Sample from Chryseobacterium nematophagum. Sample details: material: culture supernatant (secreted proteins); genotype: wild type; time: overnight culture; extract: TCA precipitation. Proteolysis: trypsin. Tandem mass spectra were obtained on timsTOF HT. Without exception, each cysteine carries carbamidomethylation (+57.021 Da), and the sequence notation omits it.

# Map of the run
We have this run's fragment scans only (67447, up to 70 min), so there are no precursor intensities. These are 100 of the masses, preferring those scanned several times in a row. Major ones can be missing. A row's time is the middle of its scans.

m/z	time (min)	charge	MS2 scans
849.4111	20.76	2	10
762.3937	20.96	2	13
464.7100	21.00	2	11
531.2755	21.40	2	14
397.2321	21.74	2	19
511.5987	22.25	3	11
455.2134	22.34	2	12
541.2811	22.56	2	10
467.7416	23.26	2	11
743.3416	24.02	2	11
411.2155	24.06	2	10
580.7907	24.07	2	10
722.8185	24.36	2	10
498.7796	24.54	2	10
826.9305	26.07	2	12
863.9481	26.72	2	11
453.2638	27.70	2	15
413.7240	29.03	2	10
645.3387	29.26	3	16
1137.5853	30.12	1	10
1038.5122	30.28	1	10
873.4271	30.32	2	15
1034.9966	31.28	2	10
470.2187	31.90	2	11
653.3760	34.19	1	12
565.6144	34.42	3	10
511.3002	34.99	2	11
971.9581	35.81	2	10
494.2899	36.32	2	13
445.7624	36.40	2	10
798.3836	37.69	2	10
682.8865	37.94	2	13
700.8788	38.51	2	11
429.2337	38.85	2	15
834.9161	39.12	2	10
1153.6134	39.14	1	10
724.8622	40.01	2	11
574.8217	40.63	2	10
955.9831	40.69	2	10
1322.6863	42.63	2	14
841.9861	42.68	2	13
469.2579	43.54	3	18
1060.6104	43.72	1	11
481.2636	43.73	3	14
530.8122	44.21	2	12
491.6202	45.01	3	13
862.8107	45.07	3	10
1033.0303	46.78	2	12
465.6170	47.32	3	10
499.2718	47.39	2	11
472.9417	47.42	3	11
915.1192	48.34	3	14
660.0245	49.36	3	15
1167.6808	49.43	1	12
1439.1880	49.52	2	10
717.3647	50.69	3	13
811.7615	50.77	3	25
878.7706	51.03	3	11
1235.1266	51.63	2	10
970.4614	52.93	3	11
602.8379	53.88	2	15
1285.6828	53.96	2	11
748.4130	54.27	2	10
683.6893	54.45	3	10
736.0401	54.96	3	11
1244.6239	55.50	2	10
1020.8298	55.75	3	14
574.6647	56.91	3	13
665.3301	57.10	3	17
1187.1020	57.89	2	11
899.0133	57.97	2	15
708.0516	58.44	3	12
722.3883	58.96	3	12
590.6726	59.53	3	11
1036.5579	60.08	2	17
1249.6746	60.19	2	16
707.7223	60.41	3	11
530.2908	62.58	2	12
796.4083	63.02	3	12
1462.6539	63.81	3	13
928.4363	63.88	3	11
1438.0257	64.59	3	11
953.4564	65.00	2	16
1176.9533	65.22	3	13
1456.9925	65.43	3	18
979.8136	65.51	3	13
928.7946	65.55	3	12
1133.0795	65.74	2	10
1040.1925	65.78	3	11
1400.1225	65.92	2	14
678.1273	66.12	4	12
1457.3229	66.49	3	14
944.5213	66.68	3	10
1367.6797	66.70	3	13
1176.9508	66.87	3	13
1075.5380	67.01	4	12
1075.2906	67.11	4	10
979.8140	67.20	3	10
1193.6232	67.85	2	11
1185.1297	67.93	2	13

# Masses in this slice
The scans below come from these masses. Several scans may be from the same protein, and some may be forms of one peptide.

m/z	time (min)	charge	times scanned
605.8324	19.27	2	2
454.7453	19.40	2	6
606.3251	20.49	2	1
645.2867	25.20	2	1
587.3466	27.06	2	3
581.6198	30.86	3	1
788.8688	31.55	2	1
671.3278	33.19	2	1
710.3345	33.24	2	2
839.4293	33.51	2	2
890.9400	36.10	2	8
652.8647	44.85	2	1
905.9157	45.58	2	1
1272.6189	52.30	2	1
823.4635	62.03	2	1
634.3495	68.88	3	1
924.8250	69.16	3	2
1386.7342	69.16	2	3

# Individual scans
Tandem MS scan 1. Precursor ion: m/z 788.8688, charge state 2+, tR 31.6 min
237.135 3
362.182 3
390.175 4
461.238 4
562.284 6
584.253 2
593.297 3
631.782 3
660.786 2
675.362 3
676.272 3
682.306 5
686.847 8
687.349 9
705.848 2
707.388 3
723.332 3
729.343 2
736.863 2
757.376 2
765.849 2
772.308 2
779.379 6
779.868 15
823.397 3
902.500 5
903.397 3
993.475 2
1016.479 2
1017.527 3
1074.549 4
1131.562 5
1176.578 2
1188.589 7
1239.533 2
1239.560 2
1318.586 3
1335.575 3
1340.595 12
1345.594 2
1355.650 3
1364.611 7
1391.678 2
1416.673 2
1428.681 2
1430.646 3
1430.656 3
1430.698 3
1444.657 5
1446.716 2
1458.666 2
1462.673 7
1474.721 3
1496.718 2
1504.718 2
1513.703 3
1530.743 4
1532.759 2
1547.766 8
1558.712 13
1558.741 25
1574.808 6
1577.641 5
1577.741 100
Ion assignments:
707.388,y7
993.475,y10 +GNN[Deamidated]
1239.533,y12 +MD
1340.595,y13 +T
237.135,b2 +HV
584.253,b5 +TMD
1345.594,b13
779.868,p-H2O^2+
Likeliest peptide: HVTMDGNN[Deamidated]LGFTGGR
Reliability: 30%
Lower-ranked matches: HVTMDGN[Deamidated]NLGFTGGR (confidence 20%)

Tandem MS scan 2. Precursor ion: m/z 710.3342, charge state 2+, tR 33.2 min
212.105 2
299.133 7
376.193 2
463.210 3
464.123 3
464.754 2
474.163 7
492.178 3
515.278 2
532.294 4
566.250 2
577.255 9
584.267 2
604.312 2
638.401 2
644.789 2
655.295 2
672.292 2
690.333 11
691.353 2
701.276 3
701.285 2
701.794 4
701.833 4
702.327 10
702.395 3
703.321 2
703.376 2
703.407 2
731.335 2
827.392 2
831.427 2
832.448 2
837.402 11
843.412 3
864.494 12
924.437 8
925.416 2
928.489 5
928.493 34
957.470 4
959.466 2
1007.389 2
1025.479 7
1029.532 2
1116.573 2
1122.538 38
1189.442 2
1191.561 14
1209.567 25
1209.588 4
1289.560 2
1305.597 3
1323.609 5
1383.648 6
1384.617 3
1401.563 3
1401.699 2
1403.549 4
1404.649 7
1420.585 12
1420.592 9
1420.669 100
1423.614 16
Ion assignments:
532.294,y4
702.395,y6 +GI
831.427,y7 +E
928.493,y8 +P
464.754,y8^2+
1029.532,y9 +T
515.278,y9^2+
1116.573,y10 +S
492.178,b5
638.401,y6-CH4SO
864.494,y8-CH4SO
474.163,b5-H2O
701.833,p-NH3^2+
Likeliest peptide: MDGSTPEGIIM[Oxidation]PR
Reliability: 90%
Lower-ranked matches: none found

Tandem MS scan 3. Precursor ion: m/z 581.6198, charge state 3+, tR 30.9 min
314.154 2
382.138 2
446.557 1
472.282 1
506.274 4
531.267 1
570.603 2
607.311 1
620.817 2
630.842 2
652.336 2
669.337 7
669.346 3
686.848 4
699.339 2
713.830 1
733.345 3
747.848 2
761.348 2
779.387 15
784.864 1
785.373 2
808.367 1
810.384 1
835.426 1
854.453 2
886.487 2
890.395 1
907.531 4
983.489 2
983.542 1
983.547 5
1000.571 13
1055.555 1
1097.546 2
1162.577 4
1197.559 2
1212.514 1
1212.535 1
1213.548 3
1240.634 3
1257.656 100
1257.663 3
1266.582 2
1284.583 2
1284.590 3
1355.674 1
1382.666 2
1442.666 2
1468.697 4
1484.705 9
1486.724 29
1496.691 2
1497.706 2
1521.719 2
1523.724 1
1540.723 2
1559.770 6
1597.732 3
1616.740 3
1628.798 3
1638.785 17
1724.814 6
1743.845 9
Ion assignments:
472.282,y4
1000.571,y9
1257.656,y11 +PC
686.848,y12^2+ +D
1486.724,y13 +N
779.387,y14^2+ +A
1628.798,y15 +A
784.864,b15^2+
886.487,y8-NH3
983.542,y9-NH3
1240.634,y11-NH3
620.817,y11-NH3^2+
1468.697,y13-H2O
1540.723,y14-NH3
Likeliest peptide: NAANDPCPAGFRVPTR
Reliability: 99%
Lower-ranked matches: none found

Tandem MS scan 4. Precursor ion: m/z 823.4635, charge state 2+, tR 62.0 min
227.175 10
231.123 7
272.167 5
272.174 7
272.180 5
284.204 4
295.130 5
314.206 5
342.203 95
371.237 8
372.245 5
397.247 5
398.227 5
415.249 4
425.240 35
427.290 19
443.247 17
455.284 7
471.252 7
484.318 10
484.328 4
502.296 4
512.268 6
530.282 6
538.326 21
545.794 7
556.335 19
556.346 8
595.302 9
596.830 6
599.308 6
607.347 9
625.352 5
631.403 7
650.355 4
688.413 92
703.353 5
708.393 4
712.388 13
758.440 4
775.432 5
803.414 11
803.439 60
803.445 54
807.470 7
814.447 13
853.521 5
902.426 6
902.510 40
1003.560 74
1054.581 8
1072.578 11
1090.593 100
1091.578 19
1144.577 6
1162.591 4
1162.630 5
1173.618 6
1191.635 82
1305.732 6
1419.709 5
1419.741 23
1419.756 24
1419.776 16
Ion assignments:
272.174,y2 +PR
371.237,y3 +V
484.328,y4 +L
631.403,y5 +F
688.413,y6 +G
803.439,y7 +D
902.510,y8 +V
1003.560,y9 +T
1090.593,y10 +S
545.794,y10^2+
1191.635,y11 +T
1419.741,y13 +DL
227.175,b2 +IL
342.203,b3 +D
455.284,b4 +L
556.335,b5 +T
1162.591,b11
443.247,y8-NH3^2+
1072.578,y10-H2O
1173.618,y11-H2O
538.326,b5-H2O
625.352,b6-H2O
1144.577,b11-H2O
314.206,a3
427.290,a4
814.447,p-H2O^2+
Likeliest peptide: ILDLTSTVDGFLVPR
Reliability: 99%
Lower-ranked matches: none found

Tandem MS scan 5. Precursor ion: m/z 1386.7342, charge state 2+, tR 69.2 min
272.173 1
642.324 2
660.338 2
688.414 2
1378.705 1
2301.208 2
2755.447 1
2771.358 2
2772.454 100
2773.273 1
Ion assignments:
272.173,y2 +PR
688.414,y6
2301.208,y22
660.338,b7
642.324,b7-H2O
2772.454,p
Likeliest peptide: IGMGITSPDPSAILDLTSTVDGFLVPR
Reliability: 60%
Lower-ranked matches: none found

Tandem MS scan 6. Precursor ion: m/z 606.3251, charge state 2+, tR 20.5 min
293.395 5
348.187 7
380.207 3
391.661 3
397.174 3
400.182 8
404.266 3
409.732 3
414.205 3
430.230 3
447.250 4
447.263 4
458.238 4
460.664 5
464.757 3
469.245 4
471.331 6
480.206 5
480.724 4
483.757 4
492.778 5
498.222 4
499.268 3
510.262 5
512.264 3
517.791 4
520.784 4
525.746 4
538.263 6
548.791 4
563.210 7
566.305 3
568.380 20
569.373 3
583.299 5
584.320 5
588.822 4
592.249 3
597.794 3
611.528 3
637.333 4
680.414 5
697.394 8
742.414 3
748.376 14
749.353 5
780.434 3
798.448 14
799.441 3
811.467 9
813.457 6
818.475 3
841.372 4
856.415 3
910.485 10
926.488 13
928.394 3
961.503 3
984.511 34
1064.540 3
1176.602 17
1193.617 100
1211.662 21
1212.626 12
Ion assignments:
348.187,y3 +NSK
447.250,y4 +V
584.320,y5 +H
697.394,y6 +I
798.448,y7 +T
984.511,y9 +GQ[Deamidated]
414.205,b4
430.230,y4-NH3
566.305,y5-H2O
780.434,y7-H2O
483.757,y9-H2O^2+
397.174,b4-NH3
498.222,b5-NH3
748.376,b7-NH3
Likeliest peptide: QVGQ[Deamidated]TIHVNSK
Reliability: 95%
Lower-ranked matches: none found

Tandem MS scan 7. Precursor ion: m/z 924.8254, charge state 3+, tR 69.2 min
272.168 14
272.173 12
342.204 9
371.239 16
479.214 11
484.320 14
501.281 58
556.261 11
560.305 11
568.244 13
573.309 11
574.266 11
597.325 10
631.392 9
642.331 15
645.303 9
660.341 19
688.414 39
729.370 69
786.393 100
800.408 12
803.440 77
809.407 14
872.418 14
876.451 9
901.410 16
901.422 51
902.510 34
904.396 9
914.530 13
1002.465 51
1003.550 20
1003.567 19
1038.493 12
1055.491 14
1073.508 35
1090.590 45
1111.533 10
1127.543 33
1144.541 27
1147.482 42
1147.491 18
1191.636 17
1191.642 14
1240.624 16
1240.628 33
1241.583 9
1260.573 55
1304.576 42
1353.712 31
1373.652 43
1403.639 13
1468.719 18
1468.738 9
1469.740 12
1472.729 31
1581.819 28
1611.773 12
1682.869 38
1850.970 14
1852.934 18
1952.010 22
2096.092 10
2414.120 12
Compared with scan 4, the neutral mass is about 1126.54 Da heavier. Recurring here: that scan's y4, y5, y6, y7, y8, y9, y10 and y11. Moved by the same mass: scan 4's b2 to 1353.712 (b14 here), b3 to 1468.738 (b15 here), b4 to 1581.819 (b16 here), b5 to 1682.869 (b17 here).
Ion assignments:
272.173,y2 +PR
371.239,y3 +V
484.320,y4 +L
631.392,y5 +F
688.414,y6 +G
803.440,y7 +D
902.510,y8 +V
1003.550,y9 +T
1090.590,y10 +S
1191.636,y11 +T
573.309,b6
660.341,b7 +S
872.418,b9 +PD
1127.543,b12 +PSA
1240.624,b13 +I
1353.712,b14 +L
1468.738,b15 +D
1581.819,b16 +L
1682.869,b17 +T
2096.092,y20-NH3
642.331,b7-H2O
1038.493,b11-H2O
1852.934,b19-H2O
1952.010,b20-H2O
342.204,internal ILD
597.325,internal PSAILD
1469.740,b15 isotope
Likeliest peptide: IGMGITSPDPSAILDLTSTVDGFLVPR
Reliability: 99%
Lower-ranked matches: none found

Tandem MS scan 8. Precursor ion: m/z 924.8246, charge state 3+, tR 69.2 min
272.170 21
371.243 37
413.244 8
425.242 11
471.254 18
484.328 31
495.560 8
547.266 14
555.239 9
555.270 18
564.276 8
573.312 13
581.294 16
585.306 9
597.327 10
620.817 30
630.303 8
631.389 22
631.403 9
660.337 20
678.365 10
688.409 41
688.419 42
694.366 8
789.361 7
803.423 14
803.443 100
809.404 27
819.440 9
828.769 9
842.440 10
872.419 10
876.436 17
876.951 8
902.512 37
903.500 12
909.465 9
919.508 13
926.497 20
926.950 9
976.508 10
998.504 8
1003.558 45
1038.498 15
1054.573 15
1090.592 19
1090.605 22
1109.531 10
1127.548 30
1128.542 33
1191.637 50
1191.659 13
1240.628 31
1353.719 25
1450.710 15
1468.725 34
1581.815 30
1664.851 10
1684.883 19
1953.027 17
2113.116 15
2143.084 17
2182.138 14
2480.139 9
The same precursor as scan 7 and at about the same time. Shared peaks include that scan's y4, y5, y6, y7, y8, y9, y10 and y11.
Ion assignments:
272.170,y2 +PR
371.243,y3 +V
484.328,y4 +L
631.389,y5 +F
688.409,y6 +G
803.443,y7 +D
902.512,y8 +V
1003.558,y9 +T
1090.592,y10 +S
1191.637,y11 +T
2113.116,y20
573.312,b6
660.337,b7 +S
872.419,b9 +PD
1127.548,b12 +PSA
1240.628,b13 +I
1353.719,b14 +L
1468.725,b15 +D
1581.815,b16 +L
2182.138,y21-H2O
1038.498,b11-H2O
1109.531,b12-H2O
1450.710,b15-H2O
1664.851,b17-H2O
581.294,internal PDPSAI
597.327,internal PSAILD
1128.542,b12 isotope
Likeliest peptide: IGMGITSPDPSAILDLTSTVDGFLVPR
Reliability: 99%
Lower-ranked matches: none found

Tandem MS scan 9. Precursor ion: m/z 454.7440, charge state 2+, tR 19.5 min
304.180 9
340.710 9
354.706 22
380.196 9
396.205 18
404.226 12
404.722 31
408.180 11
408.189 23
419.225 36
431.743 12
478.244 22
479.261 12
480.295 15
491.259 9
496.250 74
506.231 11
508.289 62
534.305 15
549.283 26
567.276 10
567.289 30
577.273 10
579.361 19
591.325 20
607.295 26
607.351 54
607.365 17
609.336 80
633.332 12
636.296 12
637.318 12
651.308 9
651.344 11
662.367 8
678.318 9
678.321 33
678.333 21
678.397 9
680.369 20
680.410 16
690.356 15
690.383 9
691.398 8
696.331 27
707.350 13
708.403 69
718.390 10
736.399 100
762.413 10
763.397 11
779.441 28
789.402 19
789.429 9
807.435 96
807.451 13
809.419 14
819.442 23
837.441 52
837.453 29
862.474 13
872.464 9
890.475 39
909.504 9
Ion assignments: -
Likeliest peptide: no peptide assigned

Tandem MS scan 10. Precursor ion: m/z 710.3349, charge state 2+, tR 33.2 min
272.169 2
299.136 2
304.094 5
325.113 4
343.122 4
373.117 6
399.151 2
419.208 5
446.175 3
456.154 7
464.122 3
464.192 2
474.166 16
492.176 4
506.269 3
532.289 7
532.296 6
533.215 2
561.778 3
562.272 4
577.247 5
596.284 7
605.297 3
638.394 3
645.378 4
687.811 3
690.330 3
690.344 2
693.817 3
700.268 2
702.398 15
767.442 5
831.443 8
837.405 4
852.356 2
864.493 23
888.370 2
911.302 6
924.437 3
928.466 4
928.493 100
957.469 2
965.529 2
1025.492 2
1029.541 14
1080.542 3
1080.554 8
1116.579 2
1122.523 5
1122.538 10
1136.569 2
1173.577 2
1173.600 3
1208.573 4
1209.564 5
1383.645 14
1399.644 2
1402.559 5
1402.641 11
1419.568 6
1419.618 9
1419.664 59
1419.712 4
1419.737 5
Same precursor as scan 2 and at about the same time. Recurring here: that scan's b5, y4, y6, y7, y8, y9 and y10.
Ion assignments:
272.169,y2 +PR
419.208,y3 +M[Oxidation]
532.289,y4 +I
645.378,y5 +I
702.398,y6 +G
831.443,y7 +E
928.493,y8 +P
1029.541,y9 +T
1116.579,y10 +S
1173.600,y11 +G
304.094,b3 +MDG
492.176,b5 +ST
888.370,b9
767.442,y7-CH4SO
864.493,y8-CH4SO
506.269,y9-H2O^2+
373.117,b4-H2O
474.166,b5-H2O
700.268,b7-H2O
1419.664,p
Likeliest peptide: MDGSTPEGIIM[Oxidation]PR
Reliability: 99%
Lower-ranked matches: none found

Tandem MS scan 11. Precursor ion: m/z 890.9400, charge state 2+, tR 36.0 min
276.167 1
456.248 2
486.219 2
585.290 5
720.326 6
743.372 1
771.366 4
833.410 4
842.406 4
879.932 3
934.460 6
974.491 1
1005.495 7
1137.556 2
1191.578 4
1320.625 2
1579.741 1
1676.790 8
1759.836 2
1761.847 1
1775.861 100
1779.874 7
Ion assignments:
974.491,y10
1137.556,y11 +Y
1320.625,y13-NH3
Likeliest peptide: LGDGTSIYSADGTLASPR
Reliability: 60%
Lower-ranked matches: none found

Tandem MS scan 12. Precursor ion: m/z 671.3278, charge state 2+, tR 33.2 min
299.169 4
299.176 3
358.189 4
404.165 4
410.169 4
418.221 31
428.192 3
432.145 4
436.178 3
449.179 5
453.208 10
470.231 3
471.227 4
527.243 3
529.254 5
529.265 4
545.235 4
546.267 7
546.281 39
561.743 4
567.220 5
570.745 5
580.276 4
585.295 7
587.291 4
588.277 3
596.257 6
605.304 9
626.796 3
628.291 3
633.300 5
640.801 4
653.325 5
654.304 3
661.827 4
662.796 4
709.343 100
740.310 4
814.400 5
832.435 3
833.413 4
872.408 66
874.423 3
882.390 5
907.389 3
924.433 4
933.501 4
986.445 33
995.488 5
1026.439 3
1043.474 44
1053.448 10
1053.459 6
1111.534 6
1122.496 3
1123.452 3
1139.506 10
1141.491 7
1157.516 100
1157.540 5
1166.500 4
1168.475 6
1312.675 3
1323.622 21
Ion assignments:
418.221,y3 +WGR
546.281,y4 +Q
709.343,y5 +Y
872.408,y6 +Y
986.445,y7 +N
1043.474,y8 +G
1157.516,y9 +N
299.169,b3 +AIN
470.231,b5 +GN
633.300,b6 +Y
924.433,b8 +YQ
529.254,y4-NH3
428.192,y6-NH3^2+
1026.439,y8-NH3
570.745,y9-NH3^2+
453.208,b5-NH3
907.389,b8-NH3
605.304,a6
449.179,internal NGNY
Likeliest peptide: AINGNYYQWGR
Reliability: 99%
Lower-ranked matches: none found

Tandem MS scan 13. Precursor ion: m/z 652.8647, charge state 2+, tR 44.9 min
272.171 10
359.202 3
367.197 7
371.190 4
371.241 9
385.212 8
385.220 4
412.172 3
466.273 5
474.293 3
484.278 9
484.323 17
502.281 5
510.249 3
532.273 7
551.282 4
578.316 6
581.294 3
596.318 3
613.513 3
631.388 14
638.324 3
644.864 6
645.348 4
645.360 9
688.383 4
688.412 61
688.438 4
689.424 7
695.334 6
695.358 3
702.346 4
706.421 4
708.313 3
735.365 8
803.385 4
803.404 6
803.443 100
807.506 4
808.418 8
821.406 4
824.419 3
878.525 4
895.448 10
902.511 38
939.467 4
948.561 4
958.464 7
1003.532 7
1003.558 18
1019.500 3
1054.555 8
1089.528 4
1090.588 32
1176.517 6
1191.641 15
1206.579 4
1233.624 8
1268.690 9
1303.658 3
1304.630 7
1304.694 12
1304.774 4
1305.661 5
Relative to scan 4, this peptide measures about 341.20 Da lighter. The peaks in common include scan 4's y4, y5, y6, y7, y8, y9, y10 and y11. Moved by the same mass: that scan's b11 to 821.406 (b8 here).
Ion assignments:
272.171,y2 +PR
371.241,y3 +V
484.323,y4 +L
631.388,y5 +F
688.412,y6 +G
803.443,y7 +D
902.511,y8 +V
1003.558,y9 +T
1090.588,y10 +S
1191.641,y11 +T
596.318,y11^2+
502.281,b5
821.406,b8 +DGF
385.212,b4-H2O
484.278,b5-H2O
803.385,b8-H2O
474.293,a5
Likeliest peptide: LTSTVDGFLVPR
Reliability: 99%
Lower-ranked matches: none found

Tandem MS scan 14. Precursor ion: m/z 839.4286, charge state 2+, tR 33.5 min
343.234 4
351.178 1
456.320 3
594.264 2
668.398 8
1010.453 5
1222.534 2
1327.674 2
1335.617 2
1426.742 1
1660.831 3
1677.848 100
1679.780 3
Ion assignments:
343.234,y3 +PVK
456.320,y4 +I
668.398,y6 +PD
1327.674,y13
1426.742,y14 +V
351.178,b3 +HNV
594.264,b6 +GAD
1010.453,b10
1222.534,b12 +PD
1335.617,b13 +I
1677.848,p
Likeliest peptide: HNVGADTSLDPDIPVK
Reliability: 90%
Lower-ranked matches: none found

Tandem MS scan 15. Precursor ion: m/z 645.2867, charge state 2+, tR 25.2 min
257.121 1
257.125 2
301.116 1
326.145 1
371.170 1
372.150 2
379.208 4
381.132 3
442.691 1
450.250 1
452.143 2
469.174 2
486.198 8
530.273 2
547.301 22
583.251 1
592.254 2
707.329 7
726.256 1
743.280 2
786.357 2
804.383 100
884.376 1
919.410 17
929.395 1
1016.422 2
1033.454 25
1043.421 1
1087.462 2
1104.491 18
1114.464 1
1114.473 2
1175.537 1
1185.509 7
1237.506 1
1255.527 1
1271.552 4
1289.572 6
Relative to scan 3, the neutral mass is about 453.28 Da lighter. Moved by the same mass: that scan's y9 to 547.301 (y5 here), y11 to 804.383 (y7 here), y13 to 1033.454 (y9 here), y15 to 1175.537 (y11 here).
Ion assignments:
379.208,y3 +GFR
450.250,y4 +A
547.301,y5 +P
707.329,y6 +C
804.383,y7 +P
919.410,y8 +D
1033.454,y9 +N
1104.491,y10 +A
1175.537,y11 +A
257.125,b3 +NAA
371.170,b4 +N
486.198,b5 +D
583.251,b6 +P
743.280,b7 +C
530.273,y5-NH3
1016.422,y9-NH3
1087.462,y10-NH3
469.174,b5-NH3
726.256,b7-NH3
1289.572,p
301.116,internal AND
372.150,internal AAND
Likeliest peptide: NAANDPCPAGFR
Reliability: 99%
Lower-ranked matches: none found

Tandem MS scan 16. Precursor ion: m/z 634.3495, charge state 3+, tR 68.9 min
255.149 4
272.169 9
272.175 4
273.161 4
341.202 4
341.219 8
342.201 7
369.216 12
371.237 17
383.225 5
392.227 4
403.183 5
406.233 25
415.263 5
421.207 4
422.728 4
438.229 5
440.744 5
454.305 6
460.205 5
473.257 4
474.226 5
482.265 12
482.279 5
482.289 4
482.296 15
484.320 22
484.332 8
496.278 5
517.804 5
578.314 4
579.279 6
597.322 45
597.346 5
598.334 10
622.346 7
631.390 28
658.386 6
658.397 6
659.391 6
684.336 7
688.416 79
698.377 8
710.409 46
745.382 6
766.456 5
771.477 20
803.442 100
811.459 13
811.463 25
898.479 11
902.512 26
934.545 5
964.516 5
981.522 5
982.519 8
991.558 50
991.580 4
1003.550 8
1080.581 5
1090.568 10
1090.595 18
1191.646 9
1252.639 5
Compared with scan 4, the neutral mass is about 255.11 Da heavier. Shared peaks include scan 4's y4, y5, y6, y7, y8, y9, y10 and y11. Moved by the same mass: that scan's b2 to 482.296 (b5 here), b3 to 597.322 (b6 here), b4 to 710.409 (b7 here), b5 to 811.459 (b8 here).
Ion assignments:
272.169,y2 +PR
371.237,y3 +V
484.320,y4 +L
631.390,y5 +F
688.416,y6 +G
803.442,y7 +D
902.512,y8 +V
1003.550,y9 +T
1090.595,y10 +S
1191.646,y11 +T
369.216,b4
482.296,b5 +L
597.322,b6 +D
710.409,b7 +L
811.459,b8 +T
898.479,b9 +S
255.149,y2-NH3
981.522,b10-H2O
1080.581,b11-H2O
1252.639,b13-H2O
341.219,a4
454.305,a5
342.201,internal ILD
403.183,internal STVD
Likeliest peptide: PSAILDLTSTVDGFLVPR
Reliability: 99%
Lower-ranked matches: none found

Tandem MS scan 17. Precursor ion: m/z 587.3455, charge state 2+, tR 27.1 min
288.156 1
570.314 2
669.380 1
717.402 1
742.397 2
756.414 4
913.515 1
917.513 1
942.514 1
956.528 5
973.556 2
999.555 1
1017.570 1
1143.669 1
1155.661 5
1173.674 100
Ion assignments: -
Likeliest peptide: unassigned

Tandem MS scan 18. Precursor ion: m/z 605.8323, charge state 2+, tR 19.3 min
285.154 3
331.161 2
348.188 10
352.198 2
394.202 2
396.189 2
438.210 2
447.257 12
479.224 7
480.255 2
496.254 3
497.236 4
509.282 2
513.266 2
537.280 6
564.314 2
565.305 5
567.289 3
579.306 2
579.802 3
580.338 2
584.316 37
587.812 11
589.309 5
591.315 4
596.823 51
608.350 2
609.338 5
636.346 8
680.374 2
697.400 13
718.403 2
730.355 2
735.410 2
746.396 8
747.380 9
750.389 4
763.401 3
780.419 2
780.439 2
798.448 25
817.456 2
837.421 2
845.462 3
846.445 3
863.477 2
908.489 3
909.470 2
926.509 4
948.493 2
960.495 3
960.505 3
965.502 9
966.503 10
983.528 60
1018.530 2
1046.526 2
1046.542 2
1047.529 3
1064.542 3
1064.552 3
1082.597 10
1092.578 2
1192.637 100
Relative to scan 6, the neutral mass is about 0.99 Da lighter. The peaks in common include scan 6's y3, y4, y5, y6 and y7. Shifted by that mass: that scan's y9 to 983.528.
Ion assignments:
348.188,y3 +NSK
447.257,y4 +V
584.316,y5 +H
697.400,y6 +I
798.448,y7 +T
926.509,y8 +Q
983.528,y9 +G
1082.597,y10 +V
285.154,b3 +QVG
863.477,b8
1064.552,b10 +NS
331.161,y3-NH3
567.289,y5-NH3
680.374,y6-NH3
780.439,y7-H2O
908.489,y8-H2O
966.503,y9-NH3
396.189,b4-NH3
496.254,b5-H2O
497.236,b5-NH3
609.338,b6-H2O
746.396,b7-H2O
747.380,b7-NH3
845.462,b8-H2O
846.445,b8-NH3
960.495,b9-NH3
480.255,b9-H2O^2+
1046.542,b10-H2O
1047.529,b10-NH3
596.823,p-H2O^2+
352.198,internal TIH
438.210,internal HVNS
Likeliest peptide: QVGQTIHVNSK
Reliability: 99%
Lower-ranked matches: none found

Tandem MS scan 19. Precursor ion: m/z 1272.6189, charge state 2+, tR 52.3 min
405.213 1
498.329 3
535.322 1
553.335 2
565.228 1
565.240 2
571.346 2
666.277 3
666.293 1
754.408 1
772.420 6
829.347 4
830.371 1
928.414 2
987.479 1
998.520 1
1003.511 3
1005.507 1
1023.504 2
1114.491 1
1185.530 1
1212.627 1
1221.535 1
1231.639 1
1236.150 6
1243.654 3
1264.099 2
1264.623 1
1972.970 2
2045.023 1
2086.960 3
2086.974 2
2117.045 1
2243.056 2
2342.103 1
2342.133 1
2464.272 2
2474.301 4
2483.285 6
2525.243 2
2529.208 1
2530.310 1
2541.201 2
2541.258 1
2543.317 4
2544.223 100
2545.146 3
Ion assignments:
405.213,y4
565.240,y5 +C
666.293,y6 +T
829.347,y7 +Y
928.414,y8 +V
1114.491,y9 +W
1185.530,y10 +A
2086.960,y20
2243.056,y22 +GV
2342.133,y23 +V
571.346,b6
772.420,b9 +GGS
1231.639,b13
553.335,b6-H2O
754.408,b9-H2O
1264.099,p-NH3^2+
2544.223,p
Likeliest peptide: TTVGVLGGSPTNFGAAWVYTCGSNK
Reliability: 99%
Lower-ranked matches: none found

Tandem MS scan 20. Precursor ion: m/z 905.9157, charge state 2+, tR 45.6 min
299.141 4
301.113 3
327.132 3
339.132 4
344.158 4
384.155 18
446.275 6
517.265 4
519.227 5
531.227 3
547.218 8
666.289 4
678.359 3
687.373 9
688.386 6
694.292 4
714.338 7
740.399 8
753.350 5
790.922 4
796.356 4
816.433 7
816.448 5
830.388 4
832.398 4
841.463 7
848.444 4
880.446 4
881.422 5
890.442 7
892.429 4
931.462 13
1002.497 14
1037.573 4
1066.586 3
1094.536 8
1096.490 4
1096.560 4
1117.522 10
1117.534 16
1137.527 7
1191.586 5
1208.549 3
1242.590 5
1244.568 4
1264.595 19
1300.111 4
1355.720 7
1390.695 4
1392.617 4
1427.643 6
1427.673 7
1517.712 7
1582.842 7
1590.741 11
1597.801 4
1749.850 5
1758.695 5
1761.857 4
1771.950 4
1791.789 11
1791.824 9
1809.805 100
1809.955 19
Ion assignments:
446.275,y3 +WLK
688.386,y5 +NQ
816.433,y6 +Q
931.462,y7 +D
1002.497,y8 +A
1117.522,y9 +D
1264.595,y10 +F
1427.673,y11 +Y
714.338,y11^2+
1590.741,y12 +Y
384.155,b3 +GYY
547.218,b4 +Y
694.292,b5 +F
519.227,a4
666.289,a5
Likeliest peptide: GYYYFDADQNQWLK
Reliability: 99%
Lower-ranked matches: none found

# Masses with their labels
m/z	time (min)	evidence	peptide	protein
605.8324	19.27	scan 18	QVGQTIHVNSK	Uncharacterized protein (A0A3M7L6N7)
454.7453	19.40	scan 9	no label	-
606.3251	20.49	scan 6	QVGQ[Deamidated]TIHVNSK	Uncharacterized protein (A0A3M7L6N7)
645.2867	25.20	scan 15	NAANDPCPAGFR	Uncharacterized protein (A0A3M7L6N7)
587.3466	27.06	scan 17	no label	-
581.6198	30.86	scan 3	NAANDPCPAGFRVPTR	Uncharacterized protein (A0A3M7L6N7)
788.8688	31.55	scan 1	HVTMDGNN[Deamidated]LGFTGGR (only a guess)	Uncharacterized protein (A0A3M7L6N7), if the peptide is right
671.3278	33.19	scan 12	AINGNYYQWGR	Uncharacterized protein (A0A3M7L6N7)
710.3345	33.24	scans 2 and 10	MDGSTPEGIIM[Oxidation]PR	Uncharacterized protein (A0A3M7L6N7)
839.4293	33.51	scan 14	HNVGADTSLDPDIPVK	Uncharacterized protein (A0A3M7L6N7)
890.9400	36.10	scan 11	LGDGTSIYSADGTLASPR (uncertain)	Uncharacterized protein (A0A3M7L6N7), if the peptide is right
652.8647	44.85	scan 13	LTSTVDGFLVPR	Uncharacterized protein (A0A3M7L6N7)
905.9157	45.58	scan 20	GYYYFDADQNQWLK	Uncharacterized protein (A0A3M7L6N7)
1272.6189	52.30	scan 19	TTVGVLGGSPTNFGAAWVYTCGSNK	Uncharacterized protein (A0A3M7L6N7)
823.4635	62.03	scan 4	ILDLTSTVDGFLVPR	Uncharacterized protein (A0A3M7L6N7)
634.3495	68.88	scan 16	PSAILDLTSTVDGFLVPR	Uncharacterized protein (A0A3M7L6N7)
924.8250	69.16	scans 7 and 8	IGMGITSPDPSAILDLTSTVDGFLVPR	Uncharacterized protein (A0A3M7L6N7)
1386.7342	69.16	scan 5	IGMGITSPDPSAILDLTSTVDGFLVPR (uncertain)	Uncharacterized protein (A0A3M7L6N7), if the peptide is right

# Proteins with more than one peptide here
- Scans 2, 3, 4, 6, 7, 8, 10, 12, 13, 14, 15, 16, 18, 19 and 20: 12 peptides of Uncharacterized protein (D1632_12220, A0A3M7L6N7). These scans cover residues 38-50, 85-109, 143-169, 441-467, 506-521 and 534-558 of its 621 residues. Scans 1, 5 and 11 may belong here too.